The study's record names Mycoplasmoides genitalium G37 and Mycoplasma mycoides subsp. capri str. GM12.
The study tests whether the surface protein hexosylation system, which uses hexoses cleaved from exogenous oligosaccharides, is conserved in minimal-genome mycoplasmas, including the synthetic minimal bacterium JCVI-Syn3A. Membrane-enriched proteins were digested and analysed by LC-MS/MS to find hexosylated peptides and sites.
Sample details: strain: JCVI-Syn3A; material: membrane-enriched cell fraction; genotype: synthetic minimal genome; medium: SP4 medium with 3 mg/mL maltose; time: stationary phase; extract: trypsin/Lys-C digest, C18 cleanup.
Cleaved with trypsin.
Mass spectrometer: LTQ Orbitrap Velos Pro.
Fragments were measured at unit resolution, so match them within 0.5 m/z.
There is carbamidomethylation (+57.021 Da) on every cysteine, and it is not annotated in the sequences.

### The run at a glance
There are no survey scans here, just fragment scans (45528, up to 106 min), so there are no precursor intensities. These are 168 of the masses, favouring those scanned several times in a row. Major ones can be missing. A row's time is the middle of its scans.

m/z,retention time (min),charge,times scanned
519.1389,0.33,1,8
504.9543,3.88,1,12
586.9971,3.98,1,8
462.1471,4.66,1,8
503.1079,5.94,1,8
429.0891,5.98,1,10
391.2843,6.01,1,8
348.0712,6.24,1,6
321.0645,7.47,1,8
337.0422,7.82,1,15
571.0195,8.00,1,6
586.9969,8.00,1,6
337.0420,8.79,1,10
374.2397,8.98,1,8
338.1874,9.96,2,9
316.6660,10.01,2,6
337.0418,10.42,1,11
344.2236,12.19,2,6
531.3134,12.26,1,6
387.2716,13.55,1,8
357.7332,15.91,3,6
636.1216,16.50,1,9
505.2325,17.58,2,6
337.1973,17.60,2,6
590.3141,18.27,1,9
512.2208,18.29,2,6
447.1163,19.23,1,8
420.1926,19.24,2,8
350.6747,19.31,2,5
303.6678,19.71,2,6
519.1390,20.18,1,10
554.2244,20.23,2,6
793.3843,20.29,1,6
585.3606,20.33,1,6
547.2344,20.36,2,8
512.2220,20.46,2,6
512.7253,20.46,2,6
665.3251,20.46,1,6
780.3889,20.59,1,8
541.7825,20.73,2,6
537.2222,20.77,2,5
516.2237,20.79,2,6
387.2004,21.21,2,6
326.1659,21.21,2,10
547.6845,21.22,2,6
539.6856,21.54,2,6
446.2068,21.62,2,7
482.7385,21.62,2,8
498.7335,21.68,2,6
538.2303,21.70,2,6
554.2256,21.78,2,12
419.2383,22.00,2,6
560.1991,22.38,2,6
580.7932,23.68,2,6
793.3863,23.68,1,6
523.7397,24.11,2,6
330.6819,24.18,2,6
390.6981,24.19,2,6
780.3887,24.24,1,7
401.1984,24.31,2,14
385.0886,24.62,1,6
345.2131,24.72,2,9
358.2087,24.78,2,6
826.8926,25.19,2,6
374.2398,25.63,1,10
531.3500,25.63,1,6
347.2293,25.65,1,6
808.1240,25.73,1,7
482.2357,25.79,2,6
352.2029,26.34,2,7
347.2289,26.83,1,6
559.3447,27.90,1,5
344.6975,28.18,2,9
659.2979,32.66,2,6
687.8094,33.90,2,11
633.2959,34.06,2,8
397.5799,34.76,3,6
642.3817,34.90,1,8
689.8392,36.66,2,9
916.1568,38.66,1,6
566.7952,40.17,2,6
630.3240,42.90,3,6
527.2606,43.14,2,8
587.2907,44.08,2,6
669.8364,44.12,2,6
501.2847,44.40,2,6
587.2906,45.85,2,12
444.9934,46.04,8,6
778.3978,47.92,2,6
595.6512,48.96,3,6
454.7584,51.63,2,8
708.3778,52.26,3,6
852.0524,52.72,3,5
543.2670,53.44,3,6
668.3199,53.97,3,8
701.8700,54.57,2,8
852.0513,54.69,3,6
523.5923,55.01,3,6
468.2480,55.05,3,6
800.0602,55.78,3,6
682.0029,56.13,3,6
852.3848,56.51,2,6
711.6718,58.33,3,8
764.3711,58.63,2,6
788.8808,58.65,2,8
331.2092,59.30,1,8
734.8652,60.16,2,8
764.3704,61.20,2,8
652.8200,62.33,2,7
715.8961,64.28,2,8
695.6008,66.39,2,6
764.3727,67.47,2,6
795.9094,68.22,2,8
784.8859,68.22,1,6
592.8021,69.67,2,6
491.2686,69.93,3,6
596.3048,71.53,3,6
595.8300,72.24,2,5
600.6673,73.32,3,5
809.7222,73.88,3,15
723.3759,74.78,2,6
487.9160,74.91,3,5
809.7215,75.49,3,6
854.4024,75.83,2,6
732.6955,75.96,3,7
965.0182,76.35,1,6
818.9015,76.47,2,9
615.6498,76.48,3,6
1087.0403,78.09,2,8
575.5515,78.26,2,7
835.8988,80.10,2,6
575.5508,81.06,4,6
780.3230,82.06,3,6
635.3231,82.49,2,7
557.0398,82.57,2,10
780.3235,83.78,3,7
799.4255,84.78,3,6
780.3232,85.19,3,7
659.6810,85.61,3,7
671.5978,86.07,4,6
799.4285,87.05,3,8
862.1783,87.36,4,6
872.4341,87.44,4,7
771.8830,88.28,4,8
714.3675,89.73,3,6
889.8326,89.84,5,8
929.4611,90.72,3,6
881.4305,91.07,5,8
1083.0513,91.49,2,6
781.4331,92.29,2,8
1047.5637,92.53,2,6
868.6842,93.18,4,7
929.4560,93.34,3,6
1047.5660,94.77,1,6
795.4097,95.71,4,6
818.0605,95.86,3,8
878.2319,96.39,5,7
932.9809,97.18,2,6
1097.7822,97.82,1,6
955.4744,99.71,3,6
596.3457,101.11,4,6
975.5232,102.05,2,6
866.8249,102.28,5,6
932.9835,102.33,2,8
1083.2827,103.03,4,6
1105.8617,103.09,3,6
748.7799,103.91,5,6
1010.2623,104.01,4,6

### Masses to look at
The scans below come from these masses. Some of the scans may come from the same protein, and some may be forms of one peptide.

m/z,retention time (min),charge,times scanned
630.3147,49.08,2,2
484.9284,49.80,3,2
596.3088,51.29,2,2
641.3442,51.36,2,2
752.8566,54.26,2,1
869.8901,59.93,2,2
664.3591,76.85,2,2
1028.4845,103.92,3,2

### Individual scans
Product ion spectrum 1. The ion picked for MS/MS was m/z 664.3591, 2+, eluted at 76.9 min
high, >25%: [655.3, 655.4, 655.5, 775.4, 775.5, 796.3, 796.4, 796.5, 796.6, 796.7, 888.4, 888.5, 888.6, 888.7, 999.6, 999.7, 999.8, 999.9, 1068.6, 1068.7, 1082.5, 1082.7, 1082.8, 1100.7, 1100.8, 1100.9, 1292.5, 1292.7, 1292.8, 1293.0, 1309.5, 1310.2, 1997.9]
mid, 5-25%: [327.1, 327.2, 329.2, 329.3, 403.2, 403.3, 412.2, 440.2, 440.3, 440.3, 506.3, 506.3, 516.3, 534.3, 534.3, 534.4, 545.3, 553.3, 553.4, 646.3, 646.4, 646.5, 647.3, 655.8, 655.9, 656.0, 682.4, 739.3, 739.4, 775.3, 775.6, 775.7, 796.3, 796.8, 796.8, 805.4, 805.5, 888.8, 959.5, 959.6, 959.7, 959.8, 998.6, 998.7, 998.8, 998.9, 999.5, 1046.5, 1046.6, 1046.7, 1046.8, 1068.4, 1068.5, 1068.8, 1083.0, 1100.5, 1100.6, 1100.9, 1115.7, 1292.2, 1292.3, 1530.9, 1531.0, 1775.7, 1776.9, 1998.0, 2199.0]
Marked peaks:
m/z 655.4: precursor-H2O²⁺
m/z 888.6: y8
m/z 775.5: y7
m/z 1068.7: b10
m/z 646.4: y6
m/z 440.3: b4
m/z 553.3: b5
m/z 545.3: y5
m/z 1115.7: y10
m/z 682.4: b6
m/z 412.2: a4
m/z 327.1: b3
Assignment: PDNILETGIDIK
Certainty: good
Source protein: Chromosome partition protein Smc (smc, A0AAE2EHZ2, Mycoplasma mycoides)

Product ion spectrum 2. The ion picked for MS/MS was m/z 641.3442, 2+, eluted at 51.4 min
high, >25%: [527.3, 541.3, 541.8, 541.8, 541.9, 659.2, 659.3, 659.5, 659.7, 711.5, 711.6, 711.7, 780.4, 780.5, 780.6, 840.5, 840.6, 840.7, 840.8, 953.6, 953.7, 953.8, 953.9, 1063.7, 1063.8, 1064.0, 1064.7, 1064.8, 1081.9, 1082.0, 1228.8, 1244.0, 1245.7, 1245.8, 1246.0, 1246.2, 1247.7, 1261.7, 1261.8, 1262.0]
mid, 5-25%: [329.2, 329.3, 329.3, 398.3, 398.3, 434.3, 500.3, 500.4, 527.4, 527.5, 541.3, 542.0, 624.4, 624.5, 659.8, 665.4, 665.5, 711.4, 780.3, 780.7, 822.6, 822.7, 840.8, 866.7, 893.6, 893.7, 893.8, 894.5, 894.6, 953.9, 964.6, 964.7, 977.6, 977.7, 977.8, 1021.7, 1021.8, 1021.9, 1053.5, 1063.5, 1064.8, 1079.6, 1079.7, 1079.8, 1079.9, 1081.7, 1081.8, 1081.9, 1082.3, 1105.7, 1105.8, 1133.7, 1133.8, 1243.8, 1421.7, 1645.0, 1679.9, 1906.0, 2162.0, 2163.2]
Marked peaks:
m/z 1081.9: y9
m/z 953.8: y8
m/z 840.6: y7
m/z 711.6: y6
m/z 541.8: y9²⁺
m/z 527.3: y4
m/z 624.5: b6-H2O
m/z 1021.8: b9
m/z 398.3: y3
m/z 329.3: b3
m/z 822.7: y7-H2O
m/z 866.7: b8-H2O
Assignment: SIQIEAIEHNK
Certainty: good
Source protein: Chromosome partition protein Smc (smc, A0AAE2EHZ2, Mycoplasma mycoides)

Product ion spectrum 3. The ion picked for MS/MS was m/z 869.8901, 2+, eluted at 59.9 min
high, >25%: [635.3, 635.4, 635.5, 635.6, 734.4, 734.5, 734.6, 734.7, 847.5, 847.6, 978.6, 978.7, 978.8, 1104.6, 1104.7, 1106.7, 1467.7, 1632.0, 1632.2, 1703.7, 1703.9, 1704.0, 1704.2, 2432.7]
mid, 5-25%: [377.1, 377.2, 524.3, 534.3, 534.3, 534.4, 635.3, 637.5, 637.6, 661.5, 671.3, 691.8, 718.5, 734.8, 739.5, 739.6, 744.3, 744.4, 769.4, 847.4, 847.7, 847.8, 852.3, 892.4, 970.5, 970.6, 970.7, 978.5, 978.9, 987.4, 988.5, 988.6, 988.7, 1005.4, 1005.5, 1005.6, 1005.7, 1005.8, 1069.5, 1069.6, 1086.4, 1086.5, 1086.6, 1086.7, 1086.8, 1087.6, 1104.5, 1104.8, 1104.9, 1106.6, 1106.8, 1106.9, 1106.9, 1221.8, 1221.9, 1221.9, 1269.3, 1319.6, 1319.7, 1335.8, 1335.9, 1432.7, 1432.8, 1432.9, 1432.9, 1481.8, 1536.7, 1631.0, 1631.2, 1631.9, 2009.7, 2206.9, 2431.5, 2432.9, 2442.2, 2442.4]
Marked peaks:
m/z 734.5: y6
m/z 635.4: y5
m/z 847.6: y7
m/z 978.7: y8
m/z 1104.6: b10
m/z 1106.7: y9
m/z 1086.5: b10-H2O
m/z 1005.5: b9
m/z 1432.8: b13
m/z 1536.7: y13
m/z 534.3: y4
m/z 988.5: b9-NH3
m/z 987.4: b9-H2O
m/z 1335.8: y11
m/z 1319.7: b12
m/z 744.3: b7-NH3
m/z 1221.8: y10
m/z 892.4: b8
Assignment: SDSNNDQMIVTNLCK
Certainty: good
Source protein: tRNA(Ile)-lysidine synthase (tilS, Q6MUI9, Mycoplasma mycoides)

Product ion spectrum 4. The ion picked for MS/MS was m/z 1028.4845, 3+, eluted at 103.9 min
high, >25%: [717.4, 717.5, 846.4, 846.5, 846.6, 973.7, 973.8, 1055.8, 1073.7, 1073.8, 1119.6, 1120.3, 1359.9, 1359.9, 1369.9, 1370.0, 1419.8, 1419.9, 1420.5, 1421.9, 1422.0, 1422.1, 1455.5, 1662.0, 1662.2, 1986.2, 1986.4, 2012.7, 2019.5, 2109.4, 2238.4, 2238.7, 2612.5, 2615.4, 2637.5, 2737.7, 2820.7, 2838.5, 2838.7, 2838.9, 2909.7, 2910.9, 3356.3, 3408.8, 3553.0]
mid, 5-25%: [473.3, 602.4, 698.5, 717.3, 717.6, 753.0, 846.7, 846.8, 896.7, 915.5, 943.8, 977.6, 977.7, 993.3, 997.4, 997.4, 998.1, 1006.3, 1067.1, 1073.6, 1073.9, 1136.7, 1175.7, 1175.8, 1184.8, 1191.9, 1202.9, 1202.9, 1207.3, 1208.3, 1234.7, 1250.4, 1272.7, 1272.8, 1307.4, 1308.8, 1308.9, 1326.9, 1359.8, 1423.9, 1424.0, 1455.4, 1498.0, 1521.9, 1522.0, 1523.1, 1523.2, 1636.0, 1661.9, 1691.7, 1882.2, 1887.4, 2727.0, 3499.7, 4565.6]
Marked peaks:
m/z 1419.9: b25²⁺
m/z 846.5: y7
m/z 2238.4: b20
m/z 2838.7: b25
m/z 717.5: y6
m/z 2910.9: b26 13C
m/z 1422.1: b13
m/z 1073.7: y9
m/z 1119.6: b10-NH3 or b20²⁺
m/z 1455.5: b26²⁺
m/z 2909.7: b26
m/z 1055.8: y9-H2O
m/z 1308.9: b12
m/z 1202.9: y10
m/z 1006.3: b18²⁺
m/z 1136.7: b10
m/z 1636.0: b15-H2O
m/z 997.4: b18-H2O²⁺
m/z 753.0: b14-H2O²⁺
m/z 1882.2: b17
m/z 602.4: y5
m/z 473.3: y4
Assignment: LSN[+0.9840]GYQITEETALTMEVENIEDEQVAR
Certainty: fair
Could also be: LSNGYQ[+0.9840]ITEETALTMEVENIEDEQVAR [speculative]
Positional isomers that this scan does not fully resolve.
Source protein: Chromosome partition protein Smc (smc, A0AAE2EHZ2, Mycoplasma mycoides), if the peptide is right

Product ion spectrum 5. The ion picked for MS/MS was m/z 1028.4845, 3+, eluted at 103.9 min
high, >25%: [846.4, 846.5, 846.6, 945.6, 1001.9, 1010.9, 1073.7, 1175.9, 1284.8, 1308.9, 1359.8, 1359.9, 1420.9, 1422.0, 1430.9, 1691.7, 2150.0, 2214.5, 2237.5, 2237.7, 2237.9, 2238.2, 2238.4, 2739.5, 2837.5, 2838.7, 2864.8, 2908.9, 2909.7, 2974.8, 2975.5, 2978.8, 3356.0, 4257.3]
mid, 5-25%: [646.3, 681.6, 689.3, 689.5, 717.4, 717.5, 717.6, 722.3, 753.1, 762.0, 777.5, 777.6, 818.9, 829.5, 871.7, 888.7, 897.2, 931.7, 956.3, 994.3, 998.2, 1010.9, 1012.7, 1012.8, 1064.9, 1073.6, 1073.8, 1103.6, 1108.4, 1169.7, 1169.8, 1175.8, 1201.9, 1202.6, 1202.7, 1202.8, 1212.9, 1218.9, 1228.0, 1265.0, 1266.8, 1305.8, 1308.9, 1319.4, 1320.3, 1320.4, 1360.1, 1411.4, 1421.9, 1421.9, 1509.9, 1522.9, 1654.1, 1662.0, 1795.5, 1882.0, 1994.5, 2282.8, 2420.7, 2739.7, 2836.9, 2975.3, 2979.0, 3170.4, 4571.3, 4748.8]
Marked peaks:
m/z 2838.7: b25
m/z 846.5: y7
m/z 2238.2: b20
m/z 1422.0: b13
m/z 2739.5: b24
m/z 1073.7: y9
m/z 1430.9: y12
m/z 1284.8: y11-NH3
m/z 1308.9: b12
m/z 717.6: y6
m/z 762.0: b14²⁺
m/z 1202.8: y10
m/z 777.6: b7
m/z 1103.6: y19²⁺
m/z 888.7: y15²⁺
m/z 1882.0: b17
m/z 1201.9: y21-H2O²⁺
m/z 1522.9: b14
m/z 1654.1: b15
m/z 829.5: y7-NH3
m/z 646.3: b6-H2O
m/z 753.1: b14-H2O²⁺
Assignment: LSN[+0.9840]GYQITEETALTMEVENIEDEQVAR
Certainty: fair
Could also be: LSNGYQ[+0.9840]ITEETALTMEVENIEDEQVAR [speculative]
Positional isomers that this scan does not fully resolve.
Source protein: Chromosome partition protein Smc (smc, A0AAE2EHZ2, Mycoplasma mycoides)

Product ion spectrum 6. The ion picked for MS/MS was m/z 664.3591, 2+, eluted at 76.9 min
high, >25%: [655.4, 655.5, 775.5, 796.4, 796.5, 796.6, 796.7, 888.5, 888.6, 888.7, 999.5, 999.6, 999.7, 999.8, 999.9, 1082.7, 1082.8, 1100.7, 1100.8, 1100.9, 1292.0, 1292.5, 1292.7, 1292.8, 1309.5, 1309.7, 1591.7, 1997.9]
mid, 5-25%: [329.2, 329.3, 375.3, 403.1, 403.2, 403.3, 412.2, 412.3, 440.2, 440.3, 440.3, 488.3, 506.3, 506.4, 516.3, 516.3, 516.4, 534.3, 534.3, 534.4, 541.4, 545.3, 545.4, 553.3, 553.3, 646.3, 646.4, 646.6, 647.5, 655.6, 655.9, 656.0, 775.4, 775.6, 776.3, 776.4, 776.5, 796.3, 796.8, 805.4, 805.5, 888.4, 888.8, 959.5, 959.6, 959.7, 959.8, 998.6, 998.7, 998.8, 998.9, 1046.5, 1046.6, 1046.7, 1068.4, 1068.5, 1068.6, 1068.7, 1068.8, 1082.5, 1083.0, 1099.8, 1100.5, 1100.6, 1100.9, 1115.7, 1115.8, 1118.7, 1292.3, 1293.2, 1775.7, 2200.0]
Same precursor as scan 1 and at about the same time. Shared peaks include that scan's b4, b5, b10, y5, y6, y7, y8 and y10.
Marked peaks:
m/z 655.4: precursor-H2O²⁺
m/z 888.6: y8
m/z 775.5: y7
m/z 1068.6: b10
m/z 646.4: y6
m/z 440.3: b4
m/z 553.3: b5
m/z 1115.7: y10
m/z 412.3: a4
m/z 545.4: y5
m/z 375.3: y3
m/z 488.3: y4
Assignment: PDNILETGIDIK
Certainty: good
Source protein: Chromosome partition protein Smc (smc, A0AAE2EHZ2, Mycoplasma mycoides)

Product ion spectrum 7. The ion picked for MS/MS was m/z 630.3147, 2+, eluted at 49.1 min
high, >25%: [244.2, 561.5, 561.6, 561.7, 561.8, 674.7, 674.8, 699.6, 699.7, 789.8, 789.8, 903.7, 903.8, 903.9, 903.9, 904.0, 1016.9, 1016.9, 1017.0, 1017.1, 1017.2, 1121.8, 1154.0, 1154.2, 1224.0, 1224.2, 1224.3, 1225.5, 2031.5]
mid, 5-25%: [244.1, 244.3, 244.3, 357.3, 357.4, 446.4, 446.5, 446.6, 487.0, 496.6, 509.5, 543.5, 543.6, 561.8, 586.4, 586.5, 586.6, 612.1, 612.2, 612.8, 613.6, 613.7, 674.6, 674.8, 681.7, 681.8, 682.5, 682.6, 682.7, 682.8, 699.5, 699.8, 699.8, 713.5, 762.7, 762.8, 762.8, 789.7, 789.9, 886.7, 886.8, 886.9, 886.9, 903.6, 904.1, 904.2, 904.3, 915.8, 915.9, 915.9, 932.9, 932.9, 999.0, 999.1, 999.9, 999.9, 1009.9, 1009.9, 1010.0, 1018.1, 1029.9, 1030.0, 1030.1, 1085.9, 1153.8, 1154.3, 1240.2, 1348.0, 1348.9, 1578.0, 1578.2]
Marked peaks:
m/z 903.9: y8
m/z 561.6: y5
m/z 1017.0: y9
m/z 699.7: b6
m/z 244.2: b2
m/z 789.8: y7
m/z 674.7: y6
m/z 586.5: b5
m/z 357.3: b3
m/z 682.7: b6-NH3
m/z 446.5: y4
m/z 886.9: y8-NH3
m/z 543.6: y5-H2O
m/z 999.9: y9-NH3
m/z 681.7: b6-H2O
m/z 1085.9: b10
m/z 999.0: y9-H2O
Assignment: DQINDLN[+0.9840]GTIR
Certainty: fair
Source protein: Chromosome partition protein Smc (smc, A0AAE2EHZ2, Mycoplasma mycoides), if the peptide is right

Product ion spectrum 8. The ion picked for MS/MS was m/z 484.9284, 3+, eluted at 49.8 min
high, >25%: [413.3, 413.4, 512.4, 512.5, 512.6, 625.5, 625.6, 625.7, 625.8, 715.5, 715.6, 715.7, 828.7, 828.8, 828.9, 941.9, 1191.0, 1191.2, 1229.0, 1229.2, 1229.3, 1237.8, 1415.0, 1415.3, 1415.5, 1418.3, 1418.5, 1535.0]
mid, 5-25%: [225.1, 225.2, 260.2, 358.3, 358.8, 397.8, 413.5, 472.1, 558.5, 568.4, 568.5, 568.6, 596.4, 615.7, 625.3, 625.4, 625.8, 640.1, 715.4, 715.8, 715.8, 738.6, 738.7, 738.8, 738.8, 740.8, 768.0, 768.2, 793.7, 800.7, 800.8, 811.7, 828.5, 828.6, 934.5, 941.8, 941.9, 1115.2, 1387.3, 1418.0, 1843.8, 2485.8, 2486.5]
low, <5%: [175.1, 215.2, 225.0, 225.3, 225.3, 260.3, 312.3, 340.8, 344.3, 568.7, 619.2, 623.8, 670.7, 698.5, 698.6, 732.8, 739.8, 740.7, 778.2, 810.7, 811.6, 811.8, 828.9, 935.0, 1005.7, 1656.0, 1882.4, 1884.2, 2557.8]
Marked peaks:
m/z 625.7: y5
m/z 512.5: y4
m/z 828.7: b7
m/z 715.7: b6
m/z 413.4: y3
m/z 1229.0: y10
m/z 941.9: b8
m/z 738.7: y6
m/z 811.7: b7-NH3
m/z 800.7: a7
m/z 568.5: b5
m/z 640.1: b11²⁺
m/z 225.2: b2
m/z 698.5: b6-NH3
m/z 312.3: y2
m/z 810.7: b7-H2O
Assignment: SHNTQFIIVTHR
Certainty: good
Source protein: Chromosome partition protein Smc (smc, A0AAE2EHZ2, Mycoplasma mycoides)

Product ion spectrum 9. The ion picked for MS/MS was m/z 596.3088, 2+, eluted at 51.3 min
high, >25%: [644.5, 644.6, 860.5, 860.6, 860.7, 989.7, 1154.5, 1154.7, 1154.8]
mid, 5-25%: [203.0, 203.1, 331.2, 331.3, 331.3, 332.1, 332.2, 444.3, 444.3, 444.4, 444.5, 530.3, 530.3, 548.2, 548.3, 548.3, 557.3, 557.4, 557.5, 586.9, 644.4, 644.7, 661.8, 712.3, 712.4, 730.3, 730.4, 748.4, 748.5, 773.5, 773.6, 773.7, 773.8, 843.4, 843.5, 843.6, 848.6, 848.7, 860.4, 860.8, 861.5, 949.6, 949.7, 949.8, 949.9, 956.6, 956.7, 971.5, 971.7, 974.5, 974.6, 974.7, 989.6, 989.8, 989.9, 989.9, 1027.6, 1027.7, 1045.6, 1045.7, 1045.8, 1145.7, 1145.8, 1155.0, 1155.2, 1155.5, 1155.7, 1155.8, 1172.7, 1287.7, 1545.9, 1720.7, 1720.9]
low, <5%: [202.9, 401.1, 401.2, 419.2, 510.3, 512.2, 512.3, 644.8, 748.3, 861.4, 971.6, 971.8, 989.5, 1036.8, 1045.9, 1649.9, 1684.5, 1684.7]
Marked peaks:
m/z 860.6: y8
m/z 989.7: y9
m/z 644.5: y6
m/z 773.6: y7
m/z 444.3: y4
m/z 331.3: y3
m/z 971.7: y9-H2O
m/z 548.3: b5
m/z 843.5: b8-H2O or y8-NH3
m/z 1045.7: b10
m/z 748.4: b7
m/z 557.4: y5
m/z 203.0: b2
m/z 974.7: b9
m/z 956.6: b9-H2O
m/z 730.3: b7-H2O
m/z 1027.6: b10-H2O
m/z 530.3: b5-H2O
m/z 401.2: b4-H2O
m/z 419.2: b4
Assignment: SDESESIILAK
Certainty: good
Source protein: Chromosome partition protein Smc (smc, A0AAE2EHZ2, Mycoplasma mycoides)

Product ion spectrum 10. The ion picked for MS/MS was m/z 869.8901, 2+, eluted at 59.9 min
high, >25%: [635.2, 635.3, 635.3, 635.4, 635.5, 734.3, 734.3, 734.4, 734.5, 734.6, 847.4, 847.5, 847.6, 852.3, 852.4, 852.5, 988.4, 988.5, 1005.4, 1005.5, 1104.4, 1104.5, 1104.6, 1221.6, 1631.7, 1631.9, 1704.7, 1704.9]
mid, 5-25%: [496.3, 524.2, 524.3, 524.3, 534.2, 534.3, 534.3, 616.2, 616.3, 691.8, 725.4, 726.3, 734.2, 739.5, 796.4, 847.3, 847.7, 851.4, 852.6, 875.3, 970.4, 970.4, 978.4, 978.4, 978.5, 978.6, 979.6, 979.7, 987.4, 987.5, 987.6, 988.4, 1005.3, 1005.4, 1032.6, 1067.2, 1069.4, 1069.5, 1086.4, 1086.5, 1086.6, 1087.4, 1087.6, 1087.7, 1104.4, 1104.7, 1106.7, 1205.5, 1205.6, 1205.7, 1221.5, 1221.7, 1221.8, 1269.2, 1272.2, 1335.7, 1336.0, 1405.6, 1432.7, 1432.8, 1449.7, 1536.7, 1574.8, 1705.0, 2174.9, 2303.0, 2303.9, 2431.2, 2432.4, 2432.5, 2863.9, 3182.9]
Same precursor as scan 3 and at about the same time. Shared peaks include scan 3's y5, y6, y7, y8, y9, y10, y11 and y13.
Marked peaks:
m/z 734.4: y6
m/z 635.3: y5
m/z 1104.5: b10
m/z 1005.4: b9
m/z 847.5: y7
m/z 988.4: b9-NH3
m/z 1221.6: y10
m/z 1086.5: b10-H2O
m/z 978.5: y8
m/z 1449.7: y12
m/z 1536.7: y13
m/z 534.3: y4
m/z 725.4: y12²⁺
m/z 1205.5: b11
m/z 1106.7: y9
m/z 987.6: b9-H2O
m/z 1432.7: b13
m/z 1335.7: y11
m/z 875.3: b8-NH3
m/z 616.2: b6-NH3
m/z 1574.8: b14-H2O
Assignment: SDSNNDQMIVTNLCK
Certainty: firm
Source protein: tRNA(Ile)-lysidine synthase (tilS, Q6MUI9, Mycoplasma mycoides)

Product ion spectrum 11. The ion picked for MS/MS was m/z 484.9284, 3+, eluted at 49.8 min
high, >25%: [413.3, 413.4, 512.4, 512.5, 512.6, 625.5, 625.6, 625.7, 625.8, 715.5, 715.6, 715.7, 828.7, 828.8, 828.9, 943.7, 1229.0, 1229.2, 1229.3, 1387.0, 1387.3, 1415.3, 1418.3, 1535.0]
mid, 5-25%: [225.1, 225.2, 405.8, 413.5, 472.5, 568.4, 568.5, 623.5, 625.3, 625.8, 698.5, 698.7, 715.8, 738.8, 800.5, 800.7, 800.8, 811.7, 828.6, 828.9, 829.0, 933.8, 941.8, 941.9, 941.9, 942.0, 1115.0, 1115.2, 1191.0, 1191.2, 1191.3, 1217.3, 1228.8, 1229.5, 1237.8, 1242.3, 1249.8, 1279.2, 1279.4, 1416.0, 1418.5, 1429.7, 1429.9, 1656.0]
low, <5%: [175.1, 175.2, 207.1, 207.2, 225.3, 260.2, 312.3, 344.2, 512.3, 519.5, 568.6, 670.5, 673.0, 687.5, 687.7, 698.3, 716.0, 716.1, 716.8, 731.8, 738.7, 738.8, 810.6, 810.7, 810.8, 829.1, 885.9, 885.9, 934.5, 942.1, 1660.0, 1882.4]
The same precursor as scan 8 and at about the same time. Recurring here: that scan's b7, b8, y2, y3, y4, y5, y6 and y10.
Marked peaks:
m/z 625.7: y5
m/z 512.5: y4
m/z 715.7: b6
m/z 828.7: b7
m/z 1229.0: y10
m/z 413.4: y3
m/z 941.9: b8
m/z 811.7: b7-NH3
m/z 568.5: b5
m/z 1115.0: y9
m/z 738.8: y6
m/z 225.2: b2
m/z 312.3: y2
m/z 810.7: b7-H2O
m/z 885.9: y7
Assignment: SHNTQFIIVTHR
Certainty: good
Source protein: Chromosome partition protein Smc (smc, A0AAE2EHZ2, Mycoplasma mycoides)

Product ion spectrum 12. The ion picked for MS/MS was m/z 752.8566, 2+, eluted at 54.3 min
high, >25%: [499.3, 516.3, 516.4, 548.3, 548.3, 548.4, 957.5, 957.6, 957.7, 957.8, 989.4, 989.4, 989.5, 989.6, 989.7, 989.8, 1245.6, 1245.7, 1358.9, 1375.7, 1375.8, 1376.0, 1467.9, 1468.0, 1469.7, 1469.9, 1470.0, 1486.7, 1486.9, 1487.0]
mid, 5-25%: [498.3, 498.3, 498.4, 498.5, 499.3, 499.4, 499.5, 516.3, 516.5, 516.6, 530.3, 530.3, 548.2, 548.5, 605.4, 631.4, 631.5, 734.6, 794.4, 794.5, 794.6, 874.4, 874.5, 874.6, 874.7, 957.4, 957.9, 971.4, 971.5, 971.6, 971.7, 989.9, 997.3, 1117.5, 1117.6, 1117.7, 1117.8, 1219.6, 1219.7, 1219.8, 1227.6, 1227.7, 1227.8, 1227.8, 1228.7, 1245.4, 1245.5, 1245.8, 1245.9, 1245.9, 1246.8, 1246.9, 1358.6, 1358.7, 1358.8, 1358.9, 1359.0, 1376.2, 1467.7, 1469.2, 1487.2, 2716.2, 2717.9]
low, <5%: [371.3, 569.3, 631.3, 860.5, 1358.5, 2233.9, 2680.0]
Marked peaks:
m/z 989.5: b7
m/z 1375.8: y10
m/z 1245.7: b9
m/z 957.7: y7
m/z 548.3: b4
m/z 516.4: y4
m/z 1358.9: b10
m/z 499.3: y4-NH3
m/z 971.5: b7-H2O
m/z 874.5: b6
m/z 498.3: y4-H2O
m/z 1117.6: b8
m/z 1227.7: b9-H2O
m/z 530.3: b4-H2O
m/z 631.4: y5
m/z 794.5: y6
m/z 1219.7: y9
m/z 371.3: y3-NH3
Assignment: ERFDYYDQQIK
Certainty: good
Source protein: Chromosome partition protein Smc (smc, A0AAE2EHZ2, Mycoplasma mycoides)

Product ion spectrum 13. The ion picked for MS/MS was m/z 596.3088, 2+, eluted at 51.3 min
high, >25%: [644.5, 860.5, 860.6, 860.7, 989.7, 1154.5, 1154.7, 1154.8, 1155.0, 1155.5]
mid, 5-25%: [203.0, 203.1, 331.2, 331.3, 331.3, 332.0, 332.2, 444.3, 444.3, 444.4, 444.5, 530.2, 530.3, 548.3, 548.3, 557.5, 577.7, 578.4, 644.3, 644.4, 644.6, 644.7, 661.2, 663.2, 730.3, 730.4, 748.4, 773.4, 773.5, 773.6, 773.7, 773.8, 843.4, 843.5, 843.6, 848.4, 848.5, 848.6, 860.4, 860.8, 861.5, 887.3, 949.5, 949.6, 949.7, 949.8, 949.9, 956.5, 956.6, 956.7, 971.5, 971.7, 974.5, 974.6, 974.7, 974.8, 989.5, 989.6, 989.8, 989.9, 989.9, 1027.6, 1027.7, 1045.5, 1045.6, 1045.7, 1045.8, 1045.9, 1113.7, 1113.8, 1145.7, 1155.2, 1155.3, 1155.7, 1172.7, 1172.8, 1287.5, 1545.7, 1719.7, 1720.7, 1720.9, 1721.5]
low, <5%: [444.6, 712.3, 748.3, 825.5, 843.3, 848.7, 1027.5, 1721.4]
Same precursor as scan 9 and at about the same time. Recurring here: that scan's b10, y3, y4, y5, y6, y7, y8 and y9.
Marked peaks:
m/z 860.6: y8
m/z 989.7: y9
m/z 644.5: y6
m/z 773.6: y7
m/z 331.3: y3
m/z 444.3: y4
m/z 971.7: y9-H2O
m/z 1045.6: b10
m/z 974.6: b9
m/z 203.0: b2
m/z 956.6: b9-H2O
m/z 530.3: b5-H2O
m/z 748.4: b7
m/z 557.5: y5
m/z 1027.6: b10-H2O
m/z 548.3: b5
m/z 730.4: b7-H2O
Assignment: SDESESIILAK
Certainty: good
Source protein: Chromosome partition protein Smc (smc, A0AAE2EHZ2, Mycoplasma mycoides)

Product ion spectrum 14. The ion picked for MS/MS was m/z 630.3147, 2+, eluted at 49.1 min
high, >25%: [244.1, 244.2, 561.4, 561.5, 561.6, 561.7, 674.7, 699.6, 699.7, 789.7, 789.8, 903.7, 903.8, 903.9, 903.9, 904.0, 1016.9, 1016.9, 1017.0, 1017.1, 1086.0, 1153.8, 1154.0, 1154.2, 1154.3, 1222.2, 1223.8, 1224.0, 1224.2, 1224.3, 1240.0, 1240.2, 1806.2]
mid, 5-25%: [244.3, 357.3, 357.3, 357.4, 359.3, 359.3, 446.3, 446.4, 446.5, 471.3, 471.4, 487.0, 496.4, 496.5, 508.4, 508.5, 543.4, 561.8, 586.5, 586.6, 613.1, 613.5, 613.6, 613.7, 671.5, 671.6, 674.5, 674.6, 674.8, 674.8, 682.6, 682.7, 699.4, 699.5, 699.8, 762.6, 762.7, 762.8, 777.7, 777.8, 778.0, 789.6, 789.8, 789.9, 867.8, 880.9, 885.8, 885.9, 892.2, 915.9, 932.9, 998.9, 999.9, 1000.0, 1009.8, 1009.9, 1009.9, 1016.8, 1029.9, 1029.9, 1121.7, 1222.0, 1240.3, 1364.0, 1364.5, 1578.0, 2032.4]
Marked peaks:
m/z 903.9: y8
m/z 561.5: y5
m/z 1016.9: y9
m/z 789.8: y7
m/z 674.7: y6
m/z 699.6: b6
m/z 244.2: b2
m/z 586.5: b5
m/z 682.7: b6-NH3
m/z 357.3: b3
m/z 446.4: y4
m/z 471.3: b4
m/z 671.5: a6
m/z 998.9: y9-H2O
m/z 885.8: y8-H2O
Assignment: DQINDLN[+0.9840]GTIR
Certainty: fair
Source protein: Chromosome partition protein Smc (smc, A0AAE2EHZ2, Mycoplasma mycoides), if the peptide is right

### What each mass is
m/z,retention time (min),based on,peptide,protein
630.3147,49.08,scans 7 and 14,DQINDLN[+0.9840]GTIR (uncertain),"smc, if the peptide is right"
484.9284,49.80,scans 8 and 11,SHNTQFIIVTHR,smc
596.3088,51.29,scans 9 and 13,SDESESIILAK,smc
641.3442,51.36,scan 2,SIQIEAIEHNK,smc
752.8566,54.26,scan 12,ERFDYYDQQIK,smc
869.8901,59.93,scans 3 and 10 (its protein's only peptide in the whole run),SDSNNDQMIVTNLCK,tilS (rests on one peptide)
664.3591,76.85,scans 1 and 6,PDNILETGIDIK,smc
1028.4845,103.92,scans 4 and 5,LSN[+0.9840]GYQITEETALTMEVENIEDEQVAR (site uncertain),smc

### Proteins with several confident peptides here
- Scans 1, 2, 5, 6, 8, 9, 11, 12 and 13: 6 peptides of Chromosome partition protein Smc (smc, A0AAE2EHZ2, Mycoplasma mycoides). These scans cover residues 388-398, 665-675, 747-773, 802-812, 867-878 and 942-953 of its 988 residues. Scans 4, 7 and 14 may belong here too.